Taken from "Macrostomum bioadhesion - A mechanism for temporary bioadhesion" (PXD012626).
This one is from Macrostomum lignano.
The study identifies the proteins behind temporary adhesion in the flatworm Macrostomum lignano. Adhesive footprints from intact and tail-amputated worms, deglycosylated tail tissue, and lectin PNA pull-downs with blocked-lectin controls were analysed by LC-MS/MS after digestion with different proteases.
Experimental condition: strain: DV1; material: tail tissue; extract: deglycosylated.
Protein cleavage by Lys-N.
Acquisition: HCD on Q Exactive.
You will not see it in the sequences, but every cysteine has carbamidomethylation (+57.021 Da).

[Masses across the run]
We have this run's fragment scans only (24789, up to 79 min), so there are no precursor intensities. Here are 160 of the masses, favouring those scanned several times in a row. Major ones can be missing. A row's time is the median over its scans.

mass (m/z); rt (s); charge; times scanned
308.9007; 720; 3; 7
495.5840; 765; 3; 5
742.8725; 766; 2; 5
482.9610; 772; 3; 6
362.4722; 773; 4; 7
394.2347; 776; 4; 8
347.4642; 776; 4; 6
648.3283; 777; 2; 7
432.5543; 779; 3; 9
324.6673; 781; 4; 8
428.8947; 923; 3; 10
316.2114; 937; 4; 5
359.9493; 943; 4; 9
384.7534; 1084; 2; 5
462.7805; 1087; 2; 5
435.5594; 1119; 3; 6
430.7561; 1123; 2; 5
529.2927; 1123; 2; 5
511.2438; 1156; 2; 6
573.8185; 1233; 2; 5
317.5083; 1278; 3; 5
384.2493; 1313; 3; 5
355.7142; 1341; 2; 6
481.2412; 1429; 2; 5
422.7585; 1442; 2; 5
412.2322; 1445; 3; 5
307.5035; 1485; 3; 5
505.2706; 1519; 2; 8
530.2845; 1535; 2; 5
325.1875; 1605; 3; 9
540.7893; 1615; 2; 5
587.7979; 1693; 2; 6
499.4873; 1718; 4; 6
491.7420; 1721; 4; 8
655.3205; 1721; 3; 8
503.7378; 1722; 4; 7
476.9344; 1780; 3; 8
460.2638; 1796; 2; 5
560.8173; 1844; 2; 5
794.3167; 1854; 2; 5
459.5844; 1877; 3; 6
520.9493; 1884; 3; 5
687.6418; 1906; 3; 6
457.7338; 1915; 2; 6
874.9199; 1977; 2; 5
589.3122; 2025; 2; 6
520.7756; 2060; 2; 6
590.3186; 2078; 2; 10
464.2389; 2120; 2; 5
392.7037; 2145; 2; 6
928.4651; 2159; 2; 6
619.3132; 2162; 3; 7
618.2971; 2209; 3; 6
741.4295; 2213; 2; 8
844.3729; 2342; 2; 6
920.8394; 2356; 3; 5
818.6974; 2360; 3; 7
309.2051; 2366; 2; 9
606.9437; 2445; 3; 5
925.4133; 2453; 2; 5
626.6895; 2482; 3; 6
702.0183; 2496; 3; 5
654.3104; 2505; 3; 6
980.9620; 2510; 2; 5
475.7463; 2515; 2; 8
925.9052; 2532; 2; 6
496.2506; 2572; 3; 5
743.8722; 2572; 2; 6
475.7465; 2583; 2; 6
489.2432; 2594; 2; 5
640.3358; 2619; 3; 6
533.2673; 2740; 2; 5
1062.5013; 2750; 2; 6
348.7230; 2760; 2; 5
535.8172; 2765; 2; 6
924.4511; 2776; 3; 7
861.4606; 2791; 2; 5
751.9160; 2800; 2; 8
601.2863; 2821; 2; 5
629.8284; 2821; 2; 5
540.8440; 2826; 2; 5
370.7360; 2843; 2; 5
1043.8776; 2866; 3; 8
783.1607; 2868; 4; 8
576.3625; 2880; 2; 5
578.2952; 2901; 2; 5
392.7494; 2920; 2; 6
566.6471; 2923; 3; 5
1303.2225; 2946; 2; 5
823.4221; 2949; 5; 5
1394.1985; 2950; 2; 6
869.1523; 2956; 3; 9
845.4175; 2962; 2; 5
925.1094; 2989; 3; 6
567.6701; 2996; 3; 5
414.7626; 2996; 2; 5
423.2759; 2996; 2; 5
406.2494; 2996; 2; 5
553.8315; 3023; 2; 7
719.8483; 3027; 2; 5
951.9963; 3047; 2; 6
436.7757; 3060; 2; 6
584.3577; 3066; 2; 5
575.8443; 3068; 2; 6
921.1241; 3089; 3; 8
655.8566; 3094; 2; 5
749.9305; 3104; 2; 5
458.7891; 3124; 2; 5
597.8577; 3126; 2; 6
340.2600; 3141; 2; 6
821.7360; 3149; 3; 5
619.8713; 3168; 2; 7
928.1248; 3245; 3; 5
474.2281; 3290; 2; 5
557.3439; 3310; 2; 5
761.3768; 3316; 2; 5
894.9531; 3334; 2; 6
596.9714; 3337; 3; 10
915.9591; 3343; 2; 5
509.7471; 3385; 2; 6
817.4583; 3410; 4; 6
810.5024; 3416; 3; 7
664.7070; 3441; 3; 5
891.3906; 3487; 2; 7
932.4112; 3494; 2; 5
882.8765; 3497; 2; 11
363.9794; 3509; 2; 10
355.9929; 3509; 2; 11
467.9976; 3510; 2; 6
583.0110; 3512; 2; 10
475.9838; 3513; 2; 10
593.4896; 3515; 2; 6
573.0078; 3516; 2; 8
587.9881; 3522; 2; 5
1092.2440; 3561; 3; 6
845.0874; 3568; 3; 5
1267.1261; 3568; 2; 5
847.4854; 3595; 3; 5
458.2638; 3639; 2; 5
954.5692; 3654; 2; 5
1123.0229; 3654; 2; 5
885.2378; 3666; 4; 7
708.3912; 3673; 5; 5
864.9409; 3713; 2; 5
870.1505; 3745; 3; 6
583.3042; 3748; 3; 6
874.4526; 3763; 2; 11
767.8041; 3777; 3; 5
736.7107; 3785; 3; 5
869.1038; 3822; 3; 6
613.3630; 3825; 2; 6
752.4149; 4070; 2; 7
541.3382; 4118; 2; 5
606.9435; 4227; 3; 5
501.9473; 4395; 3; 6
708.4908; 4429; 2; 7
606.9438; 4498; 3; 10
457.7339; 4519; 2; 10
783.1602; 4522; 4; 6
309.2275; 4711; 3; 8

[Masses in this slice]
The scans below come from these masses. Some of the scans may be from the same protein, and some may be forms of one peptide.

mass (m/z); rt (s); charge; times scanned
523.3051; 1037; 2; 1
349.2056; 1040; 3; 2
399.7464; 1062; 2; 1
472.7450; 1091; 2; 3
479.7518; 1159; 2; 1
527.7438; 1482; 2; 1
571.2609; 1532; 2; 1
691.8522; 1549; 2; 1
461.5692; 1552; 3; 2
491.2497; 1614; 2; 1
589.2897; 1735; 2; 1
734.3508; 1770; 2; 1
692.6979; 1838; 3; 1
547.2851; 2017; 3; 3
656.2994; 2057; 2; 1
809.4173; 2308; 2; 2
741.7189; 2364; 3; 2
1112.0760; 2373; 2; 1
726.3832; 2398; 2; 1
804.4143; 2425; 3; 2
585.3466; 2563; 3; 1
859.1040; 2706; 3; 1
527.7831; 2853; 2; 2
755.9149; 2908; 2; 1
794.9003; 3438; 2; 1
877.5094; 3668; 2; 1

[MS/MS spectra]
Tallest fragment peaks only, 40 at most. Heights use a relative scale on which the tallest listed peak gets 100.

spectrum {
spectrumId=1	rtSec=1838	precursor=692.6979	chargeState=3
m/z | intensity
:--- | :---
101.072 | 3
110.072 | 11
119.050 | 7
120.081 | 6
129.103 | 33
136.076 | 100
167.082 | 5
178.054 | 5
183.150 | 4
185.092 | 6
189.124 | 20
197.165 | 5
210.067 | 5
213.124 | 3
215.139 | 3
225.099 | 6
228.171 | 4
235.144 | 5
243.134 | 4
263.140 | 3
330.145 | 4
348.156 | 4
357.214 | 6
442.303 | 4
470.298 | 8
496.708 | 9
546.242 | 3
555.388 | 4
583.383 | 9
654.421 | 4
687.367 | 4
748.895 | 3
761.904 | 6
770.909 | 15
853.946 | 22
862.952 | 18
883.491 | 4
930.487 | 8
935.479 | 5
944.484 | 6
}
Assignment: KVEIIANDQGNRTTPSYVA
P(correct): 99%
Peaks accounted for:
ion	m/z
imm(Q)	101.072
imm(Y)	136.076
int PS-H2O	167.082
int PS	185.092
y2	189.124
int EI-CO	215.139
b2	228.171
int YV-CO	235.144
int EI	243.134
int YV	263.140
int PSY-H2O	330.145
int PSY	348.156
b3	357.214
a4	442.303
b4	470.298
a5	555.388
b5	583.383
b6	654.421
b14-H2O 2+	761.904
b14 2+	770.909
b16-H2O 2+	853.946
b16 2+	862.952
b8	883.491
b17-H2O 2+	935.479
b17 2+	944.484

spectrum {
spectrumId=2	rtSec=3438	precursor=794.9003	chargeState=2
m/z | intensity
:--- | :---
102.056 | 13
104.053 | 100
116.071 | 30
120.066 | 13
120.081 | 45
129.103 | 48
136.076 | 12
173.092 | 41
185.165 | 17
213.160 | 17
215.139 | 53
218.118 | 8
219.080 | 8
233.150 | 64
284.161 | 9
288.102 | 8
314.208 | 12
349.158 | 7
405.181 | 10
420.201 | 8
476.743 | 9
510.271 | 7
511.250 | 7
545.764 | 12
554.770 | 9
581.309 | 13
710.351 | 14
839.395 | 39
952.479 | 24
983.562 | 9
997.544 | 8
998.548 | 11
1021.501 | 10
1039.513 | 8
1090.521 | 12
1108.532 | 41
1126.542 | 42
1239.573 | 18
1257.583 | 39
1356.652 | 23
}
Assignment: KSFFAEEISSMVLT
P(correct): 99%
Peaks accounted for:
ion	m/z
y1-H2O	102.056
imm(M)	104.053
y1	120.066
imm(F)	120.081
int VL-CO	185.165
int VL	213.160
y2-H2O	215.139
int SM	219.080
y2	233.150
y3-H2O	314.208
int SSMV	405.181
b7 2+	420.201
b8 2+	476.743
b4	510.271
b9-H2O 2+	511.250
b10-H2O 2+	554.770
b5	581.309
b6	710.351
b7	839.395
b8	952.479
b9-H2O	1021.501
b9	1039.513
b10-H2O	1108.532
b10	1126.542
b11-H2O	1239.573
b11	1257.583
b12	1356.652

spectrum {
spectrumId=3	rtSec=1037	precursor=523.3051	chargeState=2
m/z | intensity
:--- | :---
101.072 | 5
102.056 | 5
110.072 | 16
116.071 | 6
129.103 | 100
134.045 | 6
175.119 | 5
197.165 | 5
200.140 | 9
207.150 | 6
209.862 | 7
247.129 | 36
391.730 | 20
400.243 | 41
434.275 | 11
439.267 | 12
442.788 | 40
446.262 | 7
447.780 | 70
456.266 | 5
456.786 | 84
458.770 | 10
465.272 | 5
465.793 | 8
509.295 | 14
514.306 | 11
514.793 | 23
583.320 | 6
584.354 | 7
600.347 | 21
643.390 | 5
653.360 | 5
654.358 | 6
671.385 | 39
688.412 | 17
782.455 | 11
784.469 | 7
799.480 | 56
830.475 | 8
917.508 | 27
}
Assignment: KSLRDAKLD
P(correct): 99%
Peaks accounted for:
ion	m/z
y1	134.045
int AK	200.140
y2	247.129
b7-NH3 2+	391.730
b7 2+	400.243
y4	446.262
b8-H2O 2+	447.780
b8 2+	456.786
precursor-NH3 2+	514.793
b5-NH3	583.320
b5	600.347
a6	643.390
b6-NH3	654.358
b6	671.385
b7-NH3	782.455
b7	799.480
y7	830.475
y8	917.508

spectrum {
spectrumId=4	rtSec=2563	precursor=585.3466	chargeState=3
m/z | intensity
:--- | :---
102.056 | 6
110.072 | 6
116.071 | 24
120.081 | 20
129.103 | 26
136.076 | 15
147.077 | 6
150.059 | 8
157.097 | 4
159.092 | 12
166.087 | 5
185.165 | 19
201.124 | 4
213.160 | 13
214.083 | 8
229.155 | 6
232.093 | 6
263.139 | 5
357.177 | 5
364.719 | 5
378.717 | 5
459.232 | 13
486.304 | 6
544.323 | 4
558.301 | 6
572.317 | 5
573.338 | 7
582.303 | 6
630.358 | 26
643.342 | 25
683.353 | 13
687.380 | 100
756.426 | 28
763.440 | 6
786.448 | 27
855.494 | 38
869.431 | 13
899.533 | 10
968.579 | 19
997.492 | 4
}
Assignment: KASINEIVLVGGSTRIP
P(correct): 99%
Peaks accounted for:
ion	m/z
imm(E)	102.056
y1	116.071
int VG-CO	129.103
int VG	157.097
int IV-CO	185.165
int SI	201.124
int IV	213.160
y2	229.155
int INE	357.177
b7 2+	378.717
y4	486.304
y5	573.338
y6	630.358
b6	643.342
y7	687.380
b7	756.426
b15 2+	763.440
y8	786.448
b8	855.494
y9	899.533
b9	968.579

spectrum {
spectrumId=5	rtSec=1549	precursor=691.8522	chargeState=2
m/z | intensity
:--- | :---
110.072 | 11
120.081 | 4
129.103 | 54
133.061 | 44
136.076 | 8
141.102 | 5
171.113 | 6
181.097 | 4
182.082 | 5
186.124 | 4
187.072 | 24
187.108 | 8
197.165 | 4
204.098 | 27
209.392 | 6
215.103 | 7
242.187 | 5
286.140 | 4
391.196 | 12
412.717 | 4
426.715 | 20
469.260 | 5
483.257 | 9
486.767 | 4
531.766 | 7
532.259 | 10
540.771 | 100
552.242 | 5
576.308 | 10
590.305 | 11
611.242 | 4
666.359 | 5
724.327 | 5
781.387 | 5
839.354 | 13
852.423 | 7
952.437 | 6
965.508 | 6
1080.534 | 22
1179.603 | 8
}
Assignment: KLSAEHDALDVAN
P(correct): 99%
Peaks accounted for:
ion	m/z
imm(H)	110.072
y1	133.061
int VA	171.113
y2-NH3	187.072
int DV-CO	187.108
y2	204.098
int DV	215.103
b2	242.187
y3-NH3	286.140
b7 2+	391.196
b8 2+	426.715
b9 2+	483.257
b10-H2O 2+	531.766
b10-NH3 2+	532.259
b10 2+	540.771
b11 2+	590.305
b6	666.359
b7	781.387
b8	852.423
b9	965.508
b10	1080.534
b11	1179.603

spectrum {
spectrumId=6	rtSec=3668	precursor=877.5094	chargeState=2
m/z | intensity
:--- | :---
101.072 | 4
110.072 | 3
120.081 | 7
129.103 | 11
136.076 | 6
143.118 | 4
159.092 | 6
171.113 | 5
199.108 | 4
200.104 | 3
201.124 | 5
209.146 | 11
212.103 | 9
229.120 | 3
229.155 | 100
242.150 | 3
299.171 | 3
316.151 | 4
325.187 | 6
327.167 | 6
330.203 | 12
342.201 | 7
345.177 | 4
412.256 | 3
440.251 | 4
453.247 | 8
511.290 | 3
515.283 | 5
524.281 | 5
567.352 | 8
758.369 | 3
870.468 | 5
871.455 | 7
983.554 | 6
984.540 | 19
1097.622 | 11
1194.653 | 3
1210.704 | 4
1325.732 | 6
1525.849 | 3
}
Assignment: KSEAVQDLLLLDVTPL
P(correct): 90%
Peaks accounted for:
ion	m/z
imm(Q)	101.072
int AV-CO	143.118
int AV	171.113
b2-NH3	199.108
int VT	201.124
int DL	229.120
y2	229.155
int AVQ	299.171
int DVT	316.151
b3-H2O	327.167
y3	330.203
int DLL	342.201
b3	345.177
b5	515.283
b7	758.369
b8	871.455
b9	984.540
b10	1097.622
b11	1210.704
b12	1325.732
b14	1525.849

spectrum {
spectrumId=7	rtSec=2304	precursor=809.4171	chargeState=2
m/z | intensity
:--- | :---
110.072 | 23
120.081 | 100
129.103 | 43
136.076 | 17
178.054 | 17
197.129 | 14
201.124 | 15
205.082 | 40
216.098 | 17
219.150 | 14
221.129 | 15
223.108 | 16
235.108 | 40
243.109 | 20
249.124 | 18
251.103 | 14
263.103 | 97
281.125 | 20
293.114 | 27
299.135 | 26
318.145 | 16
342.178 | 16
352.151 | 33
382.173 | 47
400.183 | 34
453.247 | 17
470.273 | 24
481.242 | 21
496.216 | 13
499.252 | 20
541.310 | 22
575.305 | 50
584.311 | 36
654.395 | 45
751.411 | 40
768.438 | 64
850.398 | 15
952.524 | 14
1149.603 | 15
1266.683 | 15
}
Assignment: KNQVALNPSNTVFDA
P(correct): 99%
Peaks accounted for:
ion	m/z
imm(F)	120.081
int TV	201.124
y2	205.082
int NT	216.098
int FD-CO	235.108
int NQ	243.109
int FD	263.103
int NPS-H2O	281.125
int NPS	299.135
int NQV	342.178
y3	352.151
int PSNT	400.183
b4-NH3	453.247
b4	470.273
int PSNTV	499.252
b5	541.310
b11-H2O 2+	575.305
b11 2+	584.311
b6	654.395
b7-NH3	751.411
b7	768.438
y8	850.398
b9	952.524
b11-H2O	1149.603
b12	1266.683

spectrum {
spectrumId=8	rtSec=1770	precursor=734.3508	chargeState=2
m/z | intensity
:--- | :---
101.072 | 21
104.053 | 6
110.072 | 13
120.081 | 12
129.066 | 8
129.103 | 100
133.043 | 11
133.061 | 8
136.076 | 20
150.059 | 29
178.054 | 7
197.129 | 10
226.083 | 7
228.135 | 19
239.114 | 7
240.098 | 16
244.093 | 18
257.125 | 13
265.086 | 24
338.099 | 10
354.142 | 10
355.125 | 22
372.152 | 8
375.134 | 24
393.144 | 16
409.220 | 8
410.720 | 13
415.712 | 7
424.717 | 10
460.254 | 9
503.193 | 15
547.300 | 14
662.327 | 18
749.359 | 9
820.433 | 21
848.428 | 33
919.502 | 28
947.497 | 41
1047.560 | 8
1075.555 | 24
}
Assignment: RKFDDSVVQQDM
P(correct): 99%
Peaks accounted for:
ion	m/z
imm(Q)	101.072
imm(M)	104.053
imm(F)	120.081
y1	150.059
int VQ	228.135
int QD	244.093
int QQ	257.125
y2	265.086
int QQD	372.152
y3-H2O	375.134
y3	393.144
b7-H2O 2+	415.712
b7 2+	424.717
y4-H2O	503.193
b4	547.300
b5	662.327
b6	749.359
a7	820.433
b7	848.428
a8	919.502
b8	947.497
a9	1047.560
b9	1075.555

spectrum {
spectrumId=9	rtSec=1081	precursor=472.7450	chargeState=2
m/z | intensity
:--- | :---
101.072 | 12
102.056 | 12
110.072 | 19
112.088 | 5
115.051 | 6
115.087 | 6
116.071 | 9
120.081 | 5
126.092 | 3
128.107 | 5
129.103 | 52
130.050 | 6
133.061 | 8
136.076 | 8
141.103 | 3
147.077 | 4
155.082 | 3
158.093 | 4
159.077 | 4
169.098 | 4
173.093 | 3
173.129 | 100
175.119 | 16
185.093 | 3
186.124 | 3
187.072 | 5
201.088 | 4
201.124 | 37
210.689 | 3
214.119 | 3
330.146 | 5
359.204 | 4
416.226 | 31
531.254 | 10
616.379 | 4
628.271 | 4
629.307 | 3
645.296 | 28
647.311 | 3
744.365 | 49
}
Assignment: TVVNDGSRP
P(correct): 99%
Peaks accounted for:
ion	m/z
imm(R-NH3)	112.088
y1	116.071
a2	173.129
int VN-CO	186.124
b2	201.124
int VN	214.119
y3	359.204
y4	416.226
y5	531.254
y6-NH3	628.271
y6	645.296
y7	744.365

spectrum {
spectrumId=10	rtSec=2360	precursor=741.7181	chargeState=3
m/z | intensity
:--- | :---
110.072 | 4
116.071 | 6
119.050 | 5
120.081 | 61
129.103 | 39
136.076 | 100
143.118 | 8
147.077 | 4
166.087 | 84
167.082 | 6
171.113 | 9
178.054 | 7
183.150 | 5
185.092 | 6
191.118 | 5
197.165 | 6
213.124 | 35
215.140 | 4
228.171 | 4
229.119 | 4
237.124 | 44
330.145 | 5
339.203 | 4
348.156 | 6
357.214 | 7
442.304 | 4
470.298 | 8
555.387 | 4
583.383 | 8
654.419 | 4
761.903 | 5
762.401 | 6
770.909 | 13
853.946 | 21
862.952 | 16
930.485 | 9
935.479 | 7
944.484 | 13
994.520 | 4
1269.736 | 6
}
Against scan 1, the neutral mass is about 147.06 Da heavier. Shared peaks include that scan's b2, b3, b4, b5, b6, b14 2+, b16 2+ and b17 2+.
Assignment: KVEIIANDQGNRTTPSYVAF
P(correct): 99%
Peaks accounted for:
ion	m/z
imm(F)	120.081
imm(Y)	136.076
int VA-CO	143.118
y1	166.087
int PS-H2O	167.082
int VA	171.113
int PS	185.092
b2	228.171
int VE	229.119
y2	237.124
int PSY-H2O	330.145
b3-H2O	339.203
int PSY	348.156
b3	357.214
a4	442.304
b4	470.298
a5	555.387
b5	583.383
b6	654.419
b14-H2O 2+	761.903
b14-NH3 2+	762.401
b14 2+	770.909
b16-H2O 2+	853.946
b16 2+	862.952
b17-H2O 2+	935.479
b17 2+	944.484
b9-NH3	994.520

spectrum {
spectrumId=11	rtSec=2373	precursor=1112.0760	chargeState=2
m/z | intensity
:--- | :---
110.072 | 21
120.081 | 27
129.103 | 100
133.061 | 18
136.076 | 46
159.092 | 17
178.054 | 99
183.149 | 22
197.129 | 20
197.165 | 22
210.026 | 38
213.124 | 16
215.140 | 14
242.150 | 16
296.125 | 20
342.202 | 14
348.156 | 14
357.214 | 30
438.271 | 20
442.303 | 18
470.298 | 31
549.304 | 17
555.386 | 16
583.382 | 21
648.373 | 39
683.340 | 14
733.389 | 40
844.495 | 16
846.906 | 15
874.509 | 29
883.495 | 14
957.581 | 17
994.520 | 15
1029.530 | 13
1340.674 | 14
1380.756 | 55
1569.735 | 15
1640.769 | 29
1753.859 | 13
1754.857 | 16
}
The same neutral mass as scan 10, in a different charge state and at about the same time. Shared peaks include scan 10's b3, b4 and b5.
Assignment: KVEIIANDQGNRTTPSYVAF
P(correct): 90%
Peaks accounted for:
ion	m/z
imm(F)	120.081
imm(Y)	136.076
int VEI	342.202
int PSY	348.156
b3	357.214
a4	442.303
b4	470.298
a5	555.386
b5	583.382
y6	683.340
b8	883.495
b9-NH3	994.520
b19 2+	1029.530
y12	1340.674
y14	1569.735
y15	1640.769
y16	1753.859
y16 isotope	1754.857

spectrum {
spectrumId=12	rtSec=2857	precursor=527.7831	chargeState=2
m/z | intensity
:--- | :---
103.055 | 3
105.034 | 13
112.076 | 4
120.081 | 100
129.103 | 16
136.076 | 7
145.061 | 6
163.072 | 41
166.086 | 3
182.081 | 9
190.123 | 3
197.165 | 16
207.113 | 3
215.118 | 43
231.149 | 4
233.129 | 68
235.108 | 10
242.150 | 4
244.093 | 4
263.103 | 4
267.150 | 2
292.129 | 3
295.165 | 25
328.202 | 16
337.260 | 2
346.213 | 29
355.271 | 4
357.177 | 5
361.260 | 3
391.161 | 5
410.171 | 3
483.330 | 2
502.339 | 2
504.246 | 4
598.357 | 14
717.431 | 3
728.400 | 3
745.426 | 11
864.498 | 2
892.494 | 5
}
Assignment: KLLQDFFSG
P(correct): 99%
Peaks accounted for:
ion	m/z
imm(F)	120.081
y2-H2O	145.061
y2	163.072
y3-H2O	292.129
b3-H2O	337.260
b3	355.271
int LQD	357.177
int QDF	391.161
int DFF	410.171
b4	483.330
int LQDF	504.246
b5	598.357
a6	717.431
b6-NH3	728.400
b6	745.426
a7	864.498
b7	892.494

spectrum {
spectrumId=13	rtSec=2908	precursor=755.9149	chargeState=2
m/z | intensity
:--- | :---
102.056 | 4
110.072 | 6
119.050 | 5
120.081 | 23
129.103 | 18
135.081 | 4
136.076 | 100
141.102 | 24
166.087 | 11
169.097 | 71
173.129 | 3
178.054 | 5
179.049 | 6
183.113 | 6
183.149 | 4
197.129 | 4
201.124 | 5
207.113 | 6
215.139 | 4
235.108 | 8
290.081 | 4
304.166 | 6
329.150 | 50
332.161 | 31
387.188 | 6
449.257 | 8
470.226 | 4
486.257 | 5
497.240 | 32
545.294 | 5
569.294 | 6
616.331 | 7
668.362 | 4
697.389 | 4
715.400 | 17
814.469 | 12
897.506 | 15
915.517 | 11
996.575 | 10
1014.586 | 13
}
Assignment: KTVTDAVVTVPAYF
P(correct): 99%
Peaks accounted for:
ion	m/z
imm(F)	120.081
imm(Y)	136.076
int PA-CO	141.102
y1	166.087
int PA	169.097
int TV-CO	173.129
int TV-H2O	183.113
int VP	197.129
int TV	201.124
int AY-CO	207.113
int AY	235.108
y2	329.150
int PAY	332.161
int VTDA	387.188
b9-H2O 2+	449.257
y4	497.240
b5	545.294
b6	616.331
b7-H2O	697.389
b7	715.400
b8	814.469
b9-H2O	897.506
b9	915.517
b10-H2O	996.575
b10	1014.586

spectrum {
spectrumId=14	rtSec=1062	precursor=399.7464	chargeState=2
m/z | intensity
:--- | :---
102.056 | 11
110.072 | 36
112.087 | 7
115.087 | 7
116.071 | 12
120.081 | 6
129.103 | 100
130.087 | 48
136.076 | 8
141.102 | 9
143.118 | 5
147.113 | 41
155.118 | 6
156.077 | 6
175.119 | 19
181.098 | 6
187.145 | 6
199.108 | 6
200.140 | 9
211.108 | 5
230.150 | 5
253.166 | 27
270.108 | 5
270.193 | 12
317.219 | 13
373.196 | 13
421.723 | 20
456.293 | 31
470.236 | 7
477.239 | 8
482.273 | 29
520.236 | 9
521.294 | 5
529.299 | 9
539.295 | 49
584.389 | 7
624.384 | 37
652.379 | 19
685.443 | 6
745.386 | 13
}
Assignment: IRPDGLK
P(correct): 98%
Peaks accounted for:
ion	m/z
imm(R-NH3)	112.087
y1-H2O	129.103
y1-NH3	130.087
y1	147.113
b2-NH3	253.166
int PDG	270.108
b2	270.193
y3	317.219
b4	482.273
y5	529.299
b5	539.295
a6	624.384
b6	652.379

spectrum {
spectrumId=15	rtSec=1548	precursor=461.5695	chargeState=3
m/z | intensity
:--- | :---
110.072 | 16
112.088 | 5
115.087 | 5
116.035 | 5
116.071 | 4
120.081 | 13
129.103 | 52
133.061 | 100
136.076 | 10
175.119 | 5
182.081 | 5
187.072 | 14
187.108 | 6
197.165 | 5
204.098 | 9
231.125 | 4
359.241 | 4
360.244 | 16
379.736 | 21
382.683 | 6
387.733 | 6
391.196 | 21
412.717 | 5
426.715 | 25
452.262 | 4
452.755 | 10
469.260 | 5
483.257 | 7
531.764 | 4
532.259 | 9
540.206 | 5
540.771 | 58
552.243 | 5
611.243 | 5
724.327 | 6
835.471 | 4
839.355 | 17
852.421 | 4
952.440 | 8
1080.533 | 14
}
The same neutral mass as scan 5, at another charge and at about the same time. The peaks in common include scan 5's b7 2+, b8, b8 2+, b9 2+, b10, b10 2+, y1 and y2.
Assignment: KLSAEHDALDVAN
P(correct): 99%
Peaks accounted for:
ion	m/z
imm(H)	110.072
y1-NH3	116.035
y1	133.061
y2-NH3	187.072
y2	204.098
b7-NH3 2+	382.683
b7 2+	391.196
b8 2+	426.715
b9 2+	483.257
b10-H2O 2+	531.764
b10-NH3 2+	532.259
b10 2+	540.771
b8	852.421
b10	1080.533

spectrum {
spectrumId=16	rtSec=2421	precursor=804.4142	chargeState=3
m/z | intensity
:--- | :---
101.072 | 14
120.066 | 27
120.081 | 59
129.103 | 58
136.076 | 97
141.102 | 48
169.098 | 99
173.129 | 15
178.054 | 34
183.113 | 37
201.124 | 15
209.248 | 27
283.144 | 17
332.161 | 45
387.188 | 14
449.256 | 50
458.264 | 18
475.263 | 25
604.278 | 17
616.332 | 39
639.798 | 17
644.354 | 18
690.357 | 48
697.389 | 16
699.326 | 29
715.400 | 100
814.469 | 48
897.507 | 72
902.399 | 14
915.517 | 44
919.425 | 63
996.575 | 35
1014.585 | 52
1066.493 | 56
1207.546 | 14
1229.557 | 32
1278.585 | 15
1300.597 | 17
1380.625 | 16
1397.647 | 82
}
Against scan 13, this peptide measures about 900.41 Da heavier. Recurring here: scan 13's b6, b7, b8, b9 and b10. Shifted by that mass: that scan's y1 to 1066.493 (y9 here), y2 to 1229.557 (y10 here), y4 to 1397.647 (y12 here).
Assignment: KTVTDAVVTVPAYFNDSQRQAT
P(correct): 99%
Peaks accounted for:
ion	m/z
imm(Q)	101.072
y1	120.066
imm(F)	120.081
imm(Y)	136.076
int PA-CO	141.102
int PA	169.098
int TV-CO	173.129
int TV-H2O	183.113
int TV	201.124
int PAY	332.161
int VTDA	387.188
b9-H2O 2+	449.256
b9 2+	458.264
y4	475.263
b6	616.332
y6	690.357
b7-H2O	697.389
y12 2+	699.326
b7	715.400
b8	814.469
b9-H2O	897.507
y8-NH3	902.399
b9	915.517
y8	919.425
b10-H2O	996.575
b10	1014.585
y9	1066.493
y10	1229.557
y11	1300.597
y12-NH3	1380.625
y12	1397.647

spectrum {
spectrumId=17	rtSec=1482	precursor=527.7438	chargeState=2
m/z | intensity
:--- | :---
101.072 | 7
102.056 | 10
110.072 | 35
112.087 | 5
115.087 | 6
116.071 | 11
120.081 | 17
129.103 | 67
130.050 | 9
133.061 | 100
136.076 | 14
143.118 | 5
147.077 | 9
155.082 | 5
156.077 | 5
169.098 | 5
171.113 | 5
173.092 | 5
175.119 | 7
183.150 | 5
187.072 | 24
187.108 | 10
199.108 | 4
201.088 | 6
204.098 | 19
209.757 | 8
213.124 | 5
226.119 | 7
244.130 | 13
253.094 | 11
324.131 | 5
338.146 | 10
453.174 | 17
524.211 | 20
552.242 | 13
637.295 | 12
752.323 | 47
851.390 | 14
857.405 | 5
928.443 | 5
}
Compared with scan 15, this peptide measures about 328.21 Da lighter. Recurring here: scan 15's y1 and y2. Shifted by that mass: that scan's b8 to 524.211 (b5 here), b10 to 752.323 (b7 here).
Assignment: AEHDALDVAN
P(correct): 99%
Peaks accounted for:
ion	m/z
imm(E)	102.056
imm(H)	110.072
y1	133.061
int VA-CO	143.118
int VA	171.113
a2	173.092
y2-NH3	187.072
b2	201.088
y2	204.098
int HD	253.094
int HDA	324.131
b3	338.146
b4	453.174
b5	524.211
b6	637.295
b7	752.323
b8	851.390

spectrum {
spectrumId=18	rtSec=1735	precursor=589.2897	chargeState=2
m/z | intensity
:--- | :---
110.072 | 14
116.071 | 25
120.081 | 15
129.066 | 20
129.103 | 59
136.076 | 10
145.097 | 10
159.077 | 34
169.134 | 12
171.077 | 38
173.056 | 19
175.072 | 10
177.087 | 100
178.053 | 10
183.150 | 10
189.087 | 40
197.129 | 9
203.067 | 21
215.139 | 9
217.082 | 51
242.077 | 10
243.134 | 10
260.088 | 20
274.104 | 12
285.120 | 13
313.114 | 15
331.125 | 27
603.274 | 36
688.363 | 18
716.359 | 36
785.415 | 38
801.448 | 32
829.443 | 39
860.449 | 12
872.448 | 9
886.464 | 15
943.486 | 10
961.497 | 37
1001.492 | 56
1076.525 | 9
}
Assignment: TDTERLIGDSA
P(correct): 99%
Peaks accounted for:
ion	m/z
y2-H2O	159.077
int GD	173.056
int DS-CO	175.072
y2	177.087
a2	189.087
int DS	203.067
b2	217.082
int GDS-H2O	242.077
int GDS	260.088
y3-H2O	274.104
y4-H2O	331.125
b5	603.274
a6	688.363
b6	716.359
a7	801.448
b7	829.443
y8	860.449
b8	886.464
y9-H2O	943.486
y9	961.497
b9	1001.492
y10	1076.525

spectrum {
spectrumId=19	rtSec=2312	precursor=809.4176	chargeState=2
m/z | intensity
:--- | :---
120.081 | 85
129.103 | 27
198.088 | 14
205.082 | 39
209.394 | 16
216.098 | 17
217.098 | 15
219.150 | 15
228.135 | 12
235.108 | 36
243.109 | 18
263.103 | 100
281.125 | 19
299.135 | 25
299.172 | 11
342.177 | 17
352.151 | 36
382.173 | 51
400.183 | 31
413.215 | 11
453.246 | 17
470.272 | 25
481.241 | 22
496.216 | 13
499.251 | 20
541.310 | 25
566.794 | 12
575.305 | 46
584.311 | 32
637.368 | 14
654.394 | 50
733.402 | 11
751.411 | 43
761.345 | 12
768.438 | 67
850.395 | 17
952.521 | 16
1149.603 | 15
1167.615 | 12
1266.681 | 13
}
The same precursor as scan 7 and at about the same time. Shared peaks include that scan's b6, b7, b9, b11 2+, b12, y2, y3 and y8.
Assignment: KNQVALNPSNTVFDA
P(correct): 99%
Peaks accounted for:
ion	m/z
imm(F)	120.081
int NT-H2O	198.088
y2	205.082
int NT	216.098
int QV	228.135
int FD-CO	235.108
int NQ	243.109
int FD	263.103
int NPS-H2O	281.125
int NPS	299.135
int QVA	299.172
int NQV	342.177
y3	352.151
int PSNT	400.183
int NQVA	413.215
b4-NH3	453.246
b4	470.272
int PSNTV	499.251
b5	541.310
b11-H2O 2+	575.305
b11 2+	584.311
b6-NH3	637.368
b6	654.394
b7-NH3	751.411
b7	768.438
y8	850.395
b9	952.521
b11-H2O	1149.603
b11	1167.615
b12	1266.681

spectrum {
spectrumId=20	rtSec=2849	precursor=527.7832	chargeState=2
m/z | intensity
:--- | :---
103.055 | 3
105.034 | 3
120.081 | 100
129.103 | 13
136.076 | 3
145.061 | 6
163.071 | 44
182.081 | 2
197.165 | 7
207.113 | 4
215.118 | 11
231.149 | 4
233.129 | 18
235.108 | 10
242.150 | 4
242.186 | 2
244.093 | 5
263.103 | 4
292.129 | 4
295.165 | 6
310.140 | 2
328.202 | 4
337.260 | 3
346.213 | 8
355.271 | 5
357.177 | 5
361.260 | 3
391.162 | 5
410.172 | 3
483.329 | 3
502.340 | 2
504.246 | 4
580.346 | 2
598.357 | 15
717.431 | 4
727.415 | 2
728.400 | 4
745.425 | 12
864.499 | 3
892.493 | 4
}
Same precursor as scan 12 and at about the same time. Shared peaks include that scan's b3, b4, b5, b6, b7 and y2.
Assignment: KLLQDFFSG
P(correct): 99%
Peaks accounted for:
ion	m/z
imm(F)	120.081
y2-H2O	145.061
y2	163.071
int FS-CO	207.113
int FS	235.108
int LQ	242.150
b2	242.186
int QD	244.093
int DF	263.103
y3-H2O	292.129
y3	310.140
b3-H2O	337.260
b3	355.271
int LQD	357.177
int QDF	391.162
int DFF	410.172
b4	483.329
int LQDF	504.246
b5-H2O	580.346
b5	598.357
a6	717.431
b6-H2O	727.415
b6-NH3	728.400
b6	745.425
a7	864.499
b7	892.493

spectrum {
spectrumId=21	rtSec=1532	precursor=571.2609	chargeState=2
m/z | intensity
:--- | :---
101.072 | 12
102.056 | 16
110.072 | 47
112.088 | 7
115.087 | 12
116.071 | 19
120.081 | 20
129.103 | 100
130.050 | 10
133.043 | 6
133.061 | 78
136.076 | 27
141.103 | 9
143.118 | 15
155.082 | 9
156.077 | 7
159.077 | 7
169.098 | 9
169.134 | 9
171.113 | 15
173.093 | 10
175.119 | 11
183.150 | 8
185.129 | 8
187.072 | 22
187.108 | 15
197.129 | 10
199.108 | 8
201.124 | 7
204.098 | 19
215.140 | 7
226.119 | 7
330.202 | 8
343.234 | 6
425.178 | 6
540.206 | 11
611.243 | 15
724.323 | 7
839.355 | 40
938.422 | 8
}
Compared with scan 17, this peptide measures about 87.03 Da heavier. The peaks in common include that scan's y1 and y2. Moved by the same mass: scan 17's b3 to 425.178 (b4 here), b4 to 540.206 (b5 here), b5 to 611.243 (b6 here), b6 to 724.323 (b7 here), b7 to 839.355 (b8 here).
Assignment: SAEHDALDVAN
P(correct): 99%
Peaks accounted for:
ion	m/z
imm(E)	102.056
imm(H)	110.072
y1	133.061
b2	159.077
y2-NH3	187.072
y2	204.098
b4	425.178
b5	540.206
b6	611.243
b7	724.323
b8	839.355
b9	938.422

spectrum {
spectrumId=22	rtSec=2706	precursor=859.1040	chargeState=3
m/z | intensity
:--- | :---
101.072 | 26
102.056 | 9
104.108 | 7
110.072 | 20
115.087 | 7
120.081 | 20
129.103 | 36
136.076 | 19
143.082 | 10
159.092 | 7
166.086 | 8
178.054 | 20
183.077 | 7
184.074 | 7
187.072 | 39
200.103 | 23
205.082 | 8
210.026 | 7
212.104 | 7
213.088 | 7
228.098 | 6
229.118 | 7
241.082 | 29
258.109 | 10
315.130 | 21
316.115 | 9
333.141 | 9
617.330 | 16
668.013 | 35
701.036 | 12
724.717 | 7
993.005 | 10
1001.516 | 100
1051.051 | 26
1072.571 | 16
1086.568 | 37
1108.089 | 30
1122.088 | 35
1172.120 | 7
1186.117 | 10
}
Assignment: [+42.0106]-ANLNLNRHGNEIRSAIADVAAQEG
P(correct): 90%
Peaks accounted for:
ion	m/z
imm(Q)	101.072
imm(E)	102.056
imm(H)	110.072
int AA-CO	115.087
int AA	143.082
y2-H2O	187.072
a2	200.103
y2	205.082
b2	228.098
int QE	258.109
y3-H2O	315.130
y3-NH3	316.115
y3	333.141
b18-NH3 2+	993.005
b18 2+	1001.516
b19 2+	1051.051
b20 2+	1086.568
b21 2+	1122.088
b22 2+	1186.117

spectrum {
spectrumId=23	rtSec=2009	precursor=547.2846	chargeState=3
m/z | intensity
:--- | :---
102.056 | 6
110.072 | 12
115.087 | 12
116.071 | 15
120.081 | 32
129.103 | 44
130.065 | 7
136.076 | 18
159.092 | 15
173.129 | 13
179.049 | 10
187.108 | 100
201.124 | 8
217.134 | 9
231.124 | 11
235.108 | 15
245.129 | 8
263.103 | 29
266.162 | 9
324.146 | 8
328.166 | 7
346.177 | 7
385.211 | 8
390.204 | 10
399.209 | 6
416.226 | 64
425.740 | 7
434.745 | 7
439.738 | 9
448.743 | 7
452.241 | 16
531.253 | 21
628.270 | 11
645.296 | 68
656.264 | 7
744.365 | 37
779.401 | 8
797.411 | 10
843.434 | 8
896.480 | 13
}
Against scan 9, this peptide measures about 695.36 Da heavier. Shared peaks include scan 9's y1, y4, y5, y6 and y7. Moved by the same mass: scan 9's b2 to 896.480 (b7 here).
Assignment: KHWPFTVVNDGSRP
P(correct): 99%
Peaks accounted for:
ion	m/z
imm(H)	110.072
y1	116.071
imm(F)	120.081
imm(W)	159.092
int TV-CO	173.129
int TV	201.124
int PF-CO	217.134
int PF	245.129
b2	266.162
int HW	324.146
int PFT-H2O	328.166
int PFT	346.177
b6-H2O 2+	390.204
b6 2+	399.209
y4	416.226
b7-H2O 2+	439.738
b7 2+	448.743
b3	452.241
y5	531.253
y6-NH3	628.270
y6	645.296
y7	744.365
b6-H2O	779.401
b6	797.411
y8	843.434
b7	896.480

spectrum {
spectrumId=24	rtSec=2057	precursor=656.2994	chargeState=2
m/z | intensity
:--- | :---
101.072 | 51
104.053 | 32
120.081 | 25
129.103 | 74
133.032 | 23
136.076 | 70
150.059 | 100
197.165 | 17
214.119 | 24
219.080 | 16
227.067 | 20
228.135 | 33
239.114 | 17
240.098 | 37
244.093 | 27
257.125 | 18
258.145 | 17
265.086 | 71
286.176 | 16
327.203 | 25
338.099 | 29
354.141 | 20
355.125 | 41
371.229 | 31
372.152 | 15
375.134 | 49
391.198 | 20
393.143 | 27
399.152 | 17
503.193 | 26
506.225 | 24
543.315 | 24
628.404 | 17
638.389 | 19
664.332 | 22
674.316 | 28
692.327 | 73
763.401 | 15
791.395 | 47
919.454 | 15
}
Against scan 8, this peptide measures about 156.10 Da lighter. The peaks in common include that scan's y1, y2 and y3. Shifted by that mass: that scan's b4 to 391.198 (b3 here), b5 to 506.225 (b4 here), b7 to 692.327 (b6 here), b8 to 791.395 (b7 here), b9 to 919.454 (b8 here).
Assignment: KFDDSVVQQDM
P(correct): 99%
Peaks accounted for:
ion	m/z
imm(Q)	101.072
imm(M)	104.053
imm(F)	120.081
y1	150.059
int VQ	228.135
int QD	244.093
int QQ	257.125
y2	265.086
int SVV	286.176
int VVQ	327.203
int QQD	372.152
y3-H2O	375.134
b3	391.198
y3	393.143
y4-H2O	503.193
b4	506.225
a6	664.332
b6-H2O	674.316
b6	692.327
a7	763.401
b7	791.395
b8	919.454

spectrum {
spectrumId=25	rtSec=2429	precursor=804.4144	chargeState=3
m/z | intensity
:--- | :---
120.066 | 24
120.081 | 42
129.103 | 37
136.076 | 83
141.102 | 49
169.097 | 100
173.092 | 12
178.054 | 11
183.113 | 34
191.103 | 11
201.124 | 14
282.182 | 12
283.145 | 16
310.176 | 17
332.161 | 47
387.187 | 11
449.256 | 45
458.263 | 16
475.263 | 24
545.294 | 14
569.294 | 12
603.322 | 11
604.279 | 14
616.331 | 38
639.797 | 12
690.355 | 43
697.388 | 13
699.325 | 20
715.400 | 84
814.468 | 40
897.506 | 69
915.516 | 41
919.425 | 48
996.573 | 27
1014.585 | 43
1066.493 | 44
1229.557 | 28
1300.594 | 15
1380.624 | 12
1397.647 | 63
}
The same precursor as scan 16 and at about the same time. Shared peaks include scan 16's y4, y6, y8, y9, y10, y11, y12 and y12 2+.
Assignment: KTVTDAVVTVPAYFNDSQRQAT
P(correct): 99%
Peaks accounted for:
ion	m/z
y1	120.066
imm(F)	120.081
imm(Y)	136.076
int PA-CO	141.102
int PA	169.097
y2-H2O	173.092
int TV-H2O	183.113
y2	191.103
int TV	201.124
int PAY	332.161
int VTDA	387.187
b9-H2O 2+	449.256
b9 2+	458.263
y4	475.263
b5	545.294
y5	603.322
b6	616.331
y6	690.355
b7-H2O	697.388
y12 2+	699.325
b7	715.400
b8	814.468
b9-H2O	897.506
b9	915.516
y8	919.425
b10-H2O	996.573
b10	1014.585
y9	1066.493
y10	1229.557
y11	1300.594
y12-NH3	1380.624
y12	1397.647

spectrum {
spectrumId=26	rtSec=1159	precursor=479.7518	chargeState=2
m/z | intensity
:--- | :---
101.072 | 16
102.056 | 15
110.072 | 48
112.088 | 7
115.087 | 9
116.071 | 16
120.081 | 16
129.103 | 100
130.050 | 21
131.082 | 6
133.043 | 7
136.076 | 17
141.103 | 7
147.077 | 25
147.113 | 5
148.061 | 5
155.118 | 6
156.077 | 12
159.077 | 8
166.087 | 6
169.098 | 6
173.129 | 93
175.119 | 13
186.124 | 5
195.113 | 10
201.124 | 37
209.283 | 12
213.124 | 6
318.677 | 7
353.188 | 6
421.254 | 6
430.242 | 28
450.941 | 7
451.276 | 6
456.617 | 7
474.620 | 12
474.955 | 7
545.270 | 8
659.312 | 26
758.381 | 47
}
Assignment: TVVNDGTRP
P(correct): 99%
Peaks accounted for:
ion	m/z
imm(R-NH3)	112.088
y1	116.071
a2	173.129
b2	201.124
y4	430.242
y5	545.270
y6	659.312
y7	758.381

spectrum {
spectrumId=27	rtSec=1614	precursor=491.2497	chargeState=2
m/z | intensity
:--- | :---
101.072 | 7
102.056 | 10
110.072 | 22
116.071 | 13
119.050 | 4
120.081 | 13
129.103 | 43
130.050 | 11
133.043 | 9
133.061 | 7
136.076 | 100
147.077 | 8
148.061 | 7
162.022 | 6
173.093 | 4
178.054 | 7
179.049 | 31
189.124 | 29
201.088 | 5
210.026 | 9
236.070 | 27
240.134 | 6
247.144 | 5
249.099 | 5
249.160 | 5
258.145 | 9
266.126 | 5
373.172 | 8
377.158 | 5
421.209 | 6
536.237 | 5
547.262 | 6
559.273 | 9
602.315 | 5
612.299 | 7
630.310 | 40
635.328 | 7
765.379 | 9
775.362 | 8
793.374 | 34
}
Assignment: KETAEAYLG
P(correct): 98%
Peaks accounted for:
ion	m/z
imm(E)	102.056
imm(Y)	136.076
int TA	173.093
y2	189.124
int AE	201.088
b2-H2O	240.134
b2	258.145
int TAEA	373.172
b5	559.273
a6	602.315
b6-H2O	612.299
b6	630.310
a7	765.379
b7-H2O	775.362
b7	793.374

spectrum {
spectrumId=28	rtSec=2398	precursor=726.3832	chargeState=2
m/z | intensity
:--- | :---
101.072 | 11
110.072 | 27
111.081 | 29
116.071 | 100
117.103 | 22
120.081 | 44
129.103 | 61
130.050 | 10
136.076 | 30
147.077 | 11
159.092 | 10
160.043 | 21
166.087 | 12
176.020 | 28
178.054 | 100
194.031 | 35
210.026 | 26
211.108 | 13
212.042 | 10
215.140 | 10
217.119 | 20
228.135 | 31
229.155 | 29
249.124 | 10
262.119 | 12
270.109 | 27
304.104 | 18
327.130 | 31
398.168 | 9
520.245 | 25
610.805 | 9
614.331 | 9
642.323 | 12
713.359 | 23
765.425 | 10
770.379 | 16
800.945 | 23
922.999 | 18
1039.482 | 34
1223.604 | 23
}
Assignment: KNQGDVAGPGDLALP
P(correct): 90%
Peaks accounted for:
ion	m/z
imm(Q)	101.072
y1	116.071
int VAG	228.135
y2	229.155
int PGD	270.109
int GPGD	327.130
b11 2+	520.245
a6	614.331
b6	642.323
b7	713.359
b8	770.379
b11	1039.482
b13	1223.604

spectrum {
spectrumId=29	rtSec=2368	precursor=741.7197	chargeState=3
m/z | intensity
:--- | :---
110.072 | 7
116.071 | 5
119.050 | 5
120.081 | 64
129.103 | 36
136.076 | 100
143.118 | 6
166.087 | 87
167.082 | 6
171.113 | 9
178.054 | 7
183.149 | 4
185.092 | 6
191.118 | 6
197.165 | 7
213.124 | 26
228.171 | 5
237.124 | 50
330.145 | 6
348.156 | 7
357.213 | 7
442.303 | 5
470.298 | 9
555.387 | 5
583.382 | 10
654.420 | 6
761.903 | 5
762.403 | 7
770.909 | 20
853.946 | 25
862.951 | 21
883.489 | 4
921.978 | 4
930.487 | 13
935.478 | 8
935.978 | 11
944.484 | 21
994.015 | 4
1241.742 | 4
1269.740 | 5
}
The same neutral mass as scan 11, in a different charge state and at about the same time. Recurring here: that scan's b3, b4, b5 and b8.
Assignment: KVEIIANDQGNRTTPSYVAF
P(correct): 99%
Peaks accounted for:
ion	m/z
imm(F)	120.081
imm(Y)	136.076
int VA-CO	143.118
y1	166.087
int PS-H2O	167.082
int VA	171.113
int PS	185.092
b2	228.171
y2	237.124
int PSY-H2O	330.145
int PSY	348.156
b3	357.213
a4	442.303
b4	470.298
a5	555.387
b5	583.382
b6	654.420
b14-H2O 2+	761.903
b14-NH3 2+	762.403
b14 2+	770.909
b16-H2O 2+	853.946
b16 2+	862.951
b8	883.489
b17-H2O 2+	935.478
b17-NH3 2+	935.978
b17 2+	944.484
b18 2+	994.015

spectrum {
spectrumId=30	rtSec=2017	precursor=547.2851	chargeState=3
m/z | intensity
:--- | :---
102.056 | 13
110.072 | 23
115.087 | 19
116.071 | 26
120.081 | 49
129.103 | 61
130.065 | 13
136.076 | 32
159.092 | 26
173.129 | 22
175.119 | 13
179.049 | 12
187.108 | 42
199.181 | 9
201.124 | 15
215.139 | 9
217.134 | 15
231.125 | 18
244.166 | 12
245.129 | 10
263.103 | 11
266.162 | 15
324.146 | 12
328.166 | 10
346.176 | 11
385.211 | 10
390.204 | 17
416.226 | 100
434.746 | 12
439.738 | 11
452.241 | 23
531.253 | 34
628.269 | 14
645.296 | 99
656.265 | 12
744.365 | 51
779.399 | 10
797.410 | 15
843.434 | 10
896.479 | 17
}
Same precursor as scan 23 and at about the same time. Shared peaks include scan 23's b6, b7, y1, y4, y5, y6, y7 and y8.
Assignment: KHWPFTVVNDGSRP
P(correct): 99%
Peaks accounted for:
ion	m/z
imm(H)	110.072
y1	116.071
imm(F)	120.081
imm(W)	159.092
int TV-CO	173.129
int TV	201.124
int PF-CO	217.134
int PF	245.129
b2	266.162
int HW	324.146
int PFT-H2O	328.166
int PFT	346.176
b6-H2O 2+	390.204
y4	416.226
b7-H2O 2+	439.738
b3	452.241
y5	531.253
y6-NH3	628.269
y6	645.296
y7	744.365
b6-H2O	779.399
b6	797.410
y8	843.434
b7	896.479

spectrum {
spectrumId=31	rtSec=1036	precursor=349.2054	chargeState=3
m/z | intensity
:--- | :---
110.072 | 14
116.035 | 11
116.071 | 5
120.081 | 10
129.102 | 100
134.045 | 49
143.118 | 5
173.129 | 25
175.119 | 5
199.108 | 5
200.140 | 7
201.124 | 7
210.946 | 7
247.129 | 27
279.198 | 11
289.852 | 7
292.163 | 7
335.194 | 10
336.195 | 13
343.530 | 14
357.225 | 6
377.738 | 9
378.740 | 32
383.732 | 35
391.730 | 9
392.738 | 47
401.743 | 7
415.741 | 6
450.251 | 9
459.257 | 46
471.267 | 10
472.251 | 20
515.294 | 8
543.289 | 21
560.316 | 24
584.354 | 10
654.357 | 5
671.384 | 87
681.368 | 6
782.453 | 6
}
Same neutral mass as scan 3, at another charge and at about the same time. Recurring here: that scan's b6, y1 and y2.
Assignment: KSLRDAKLD
P(correct): 98%
Peaks accounted for:
ion	m/z
y1-H2O	116.035
y1	134.045
b2-NH3	199.108
y2	247.129
b5-NH3 2+	292.163
b6 2+	336.195
precursor-NH3 3+	343.530
int SLR	357.225
b7-NH3 2+	391.730
y7 2+	415.741
y8-H2O 2+	450.251
y8 2+	459.257
int RDAK	471.267
int SLRD	472.251
b6-NH3	654.357
b6	671.384
b7-NH3	782.453

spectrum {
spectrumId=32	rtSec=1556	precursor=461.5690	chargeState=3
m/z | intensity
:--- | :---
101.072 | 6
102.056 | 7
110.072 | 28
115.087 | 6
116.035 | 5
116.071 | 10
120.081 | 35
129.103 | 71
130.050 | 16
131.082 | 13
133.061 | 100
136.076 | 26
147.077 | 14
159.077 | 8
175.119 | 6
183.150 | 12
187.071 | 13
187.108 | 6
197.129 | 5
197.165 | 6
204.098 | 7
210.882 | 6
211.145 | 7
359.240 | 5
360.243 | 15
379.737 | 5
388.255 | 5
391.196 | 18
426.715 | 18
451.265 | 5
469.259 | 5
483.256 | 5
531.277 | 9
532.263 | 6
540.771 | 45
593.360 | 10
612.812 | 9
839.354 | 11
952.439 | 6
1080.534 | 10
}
Same precursor as scan 15 and at about the same time. Shared peaks include that scan's b7 2+, b8 2+, b9 2+, b10, b10 2+, y1 and y2.
Assignment: KLSAEHDALDVAN
P(correct): 99%
Peaks accounted for:
ion	m/z
imm(E)	102.056
imm(H)	110.072
y1-NH3	116.035
int SA-CO	131.082
y1	133.061
int SA	159.077
y2-NH3	187.071
y2	204.098
b7 2+	391.196
b8 2+	426.715
b9 2+	483.256
y5	531.277
b10 2+	540.771
b10	1080.534

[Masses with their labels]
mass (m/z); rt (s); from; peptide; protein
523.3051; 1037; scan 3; KSLRDAKLD; Heat shock cognate 71 kDa protein (A0A1I8I9V9)
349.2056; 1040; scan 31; KSLRDAKLD; Heat shock cognate 71 kDa protein (A0A1I8I9V9)
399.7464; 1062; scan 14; IRPDGLK; Large ribosomal subunit protein uL23 N-terminal domain-containing protein (A0A267G2U2)
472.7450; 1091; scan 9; TVVNDGSRP; Heat shock cognate 71 kDa protein (A0A1I8I9V9)
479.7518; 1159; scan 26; TVVNDGTRP; a variant or close relative of Heat shock cognate 71 kDa protein (A0A1I8I9V9)
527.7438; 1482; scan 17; AEHDALDVAN; Large ribosomal subunit protein uL23 N-terminal domain-containing protein (A0A267G2U2)
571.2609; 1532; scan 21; SAEHDALDVAN; Large ribosomal subunit protein uL23 N-terminal domain-containing protein (A0A267G2U2)
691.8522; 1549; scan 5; KLSAEHDALDVAN; Large ribosomal subunit protein uL23 N-terminal domain-containing protein (A0A267G2U2)
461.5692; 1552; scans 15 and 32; KLSAEHDALDVAN; Large ribosomal subunit protein uL23 N-terminal domain-containing protein (A0A267G2U2)
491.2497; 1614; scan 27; KETAEAYLG; Heat shock cognate 71 kDa protein (A0A1I8I9V9)
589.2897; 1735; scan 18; TDTERLIGDSA; Heat shock cognate 71 kDa protein (A0A1I8I9V9)
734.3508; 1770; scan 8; RKFDDSVVQQDM; Heat shock cognate 71 kDa protein (A0A1I8I9V9)
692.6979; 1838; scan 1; KVEIIANDQGNRTTPSYVA; Heat shock cognate 71 kDa protein (A0A1I8I9V9)
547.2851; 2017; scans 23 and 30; KHWPFTVVNDGSRP; Heat shock cognate 71 kDa protein (A0A1I8I9V9)
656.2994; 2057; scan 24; KFDDSVVQQDM; Heat shock cognate 71 kDa protein (A0A1I8I9V9)
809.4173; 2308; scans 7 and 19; KNQVALNPSNTVFDA; Heat shock cognate 71 kDa protein (A0A1I8I9V9)
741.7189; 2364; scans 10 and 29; KVEIIANDQGNRTTPSYVAF; Heat shock cognate 71 kDa protein (A0A1I8I9V9)
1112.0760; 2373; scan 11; KVEIIANDQGNRTTPSYVAF; Heat shock cognate 71 kDa protein (A0A1I8I9V9)
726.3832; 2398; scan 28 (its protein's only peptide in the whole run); KNQGDVAGPGDLALP; Uncharacterized protein (A0A267DXZ1) (rests on one peptide)
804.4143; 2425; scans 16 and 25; KTVTDAVVTVPAYFNDSQRQAT; Heat shock cognate 71 kDa protein (A0A1I8I9V9)
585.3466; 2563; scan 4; KASINEIVLVGGSTRIP; Heat shock cognate 71 kDa protein (A0A1I8I9V9)
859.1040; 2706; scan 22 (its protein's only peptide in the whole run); [+42.0106]-ANLNLNRHGNEIRSAIADVAAQEG; SH3 domain-containing protein (A0A1I8HZC2) (rests on one peptide)
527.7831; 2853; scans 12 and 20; KLLQDFFSG; Heat shock cognate 71 kDa protein (A0A1I8I9V9)
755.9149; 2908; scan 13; KTVTDAVVTVPAYF; Heat shock cognate 71 kDa protein (A0A1I8I9V9)
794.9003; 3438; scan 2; KSFFAEEISSMVLT; Heat shock cognate 71 kDa protein (A0A1I8I9V9)
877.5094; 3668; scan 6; KSEAVQDLLLLDVTPL; Heat shock cognate 71 kDa protein (A0A1I8I9V9)

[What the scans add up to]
- Scans 1, 2, 3, 4, 6, 7, 8, 9, 10, 11, 12, 13, 16, 18, 19, 20, 23, 24, 25, 26, 27, 29, 30 and 31: 17 peptides of Heat shock cognate 71 kDa protein (A0A1I8I9V9) or of its close relatives.
- Scans 5, 14, 15, 17, 21 and 32: 4 peptides of Large ribosomal subunit protein uL23 N-terminal domain-containing protein (BOX15_Mlig022537g1, A0A267G2U2). These scans cover residues 110-116 and 121-133 of its 138 residues.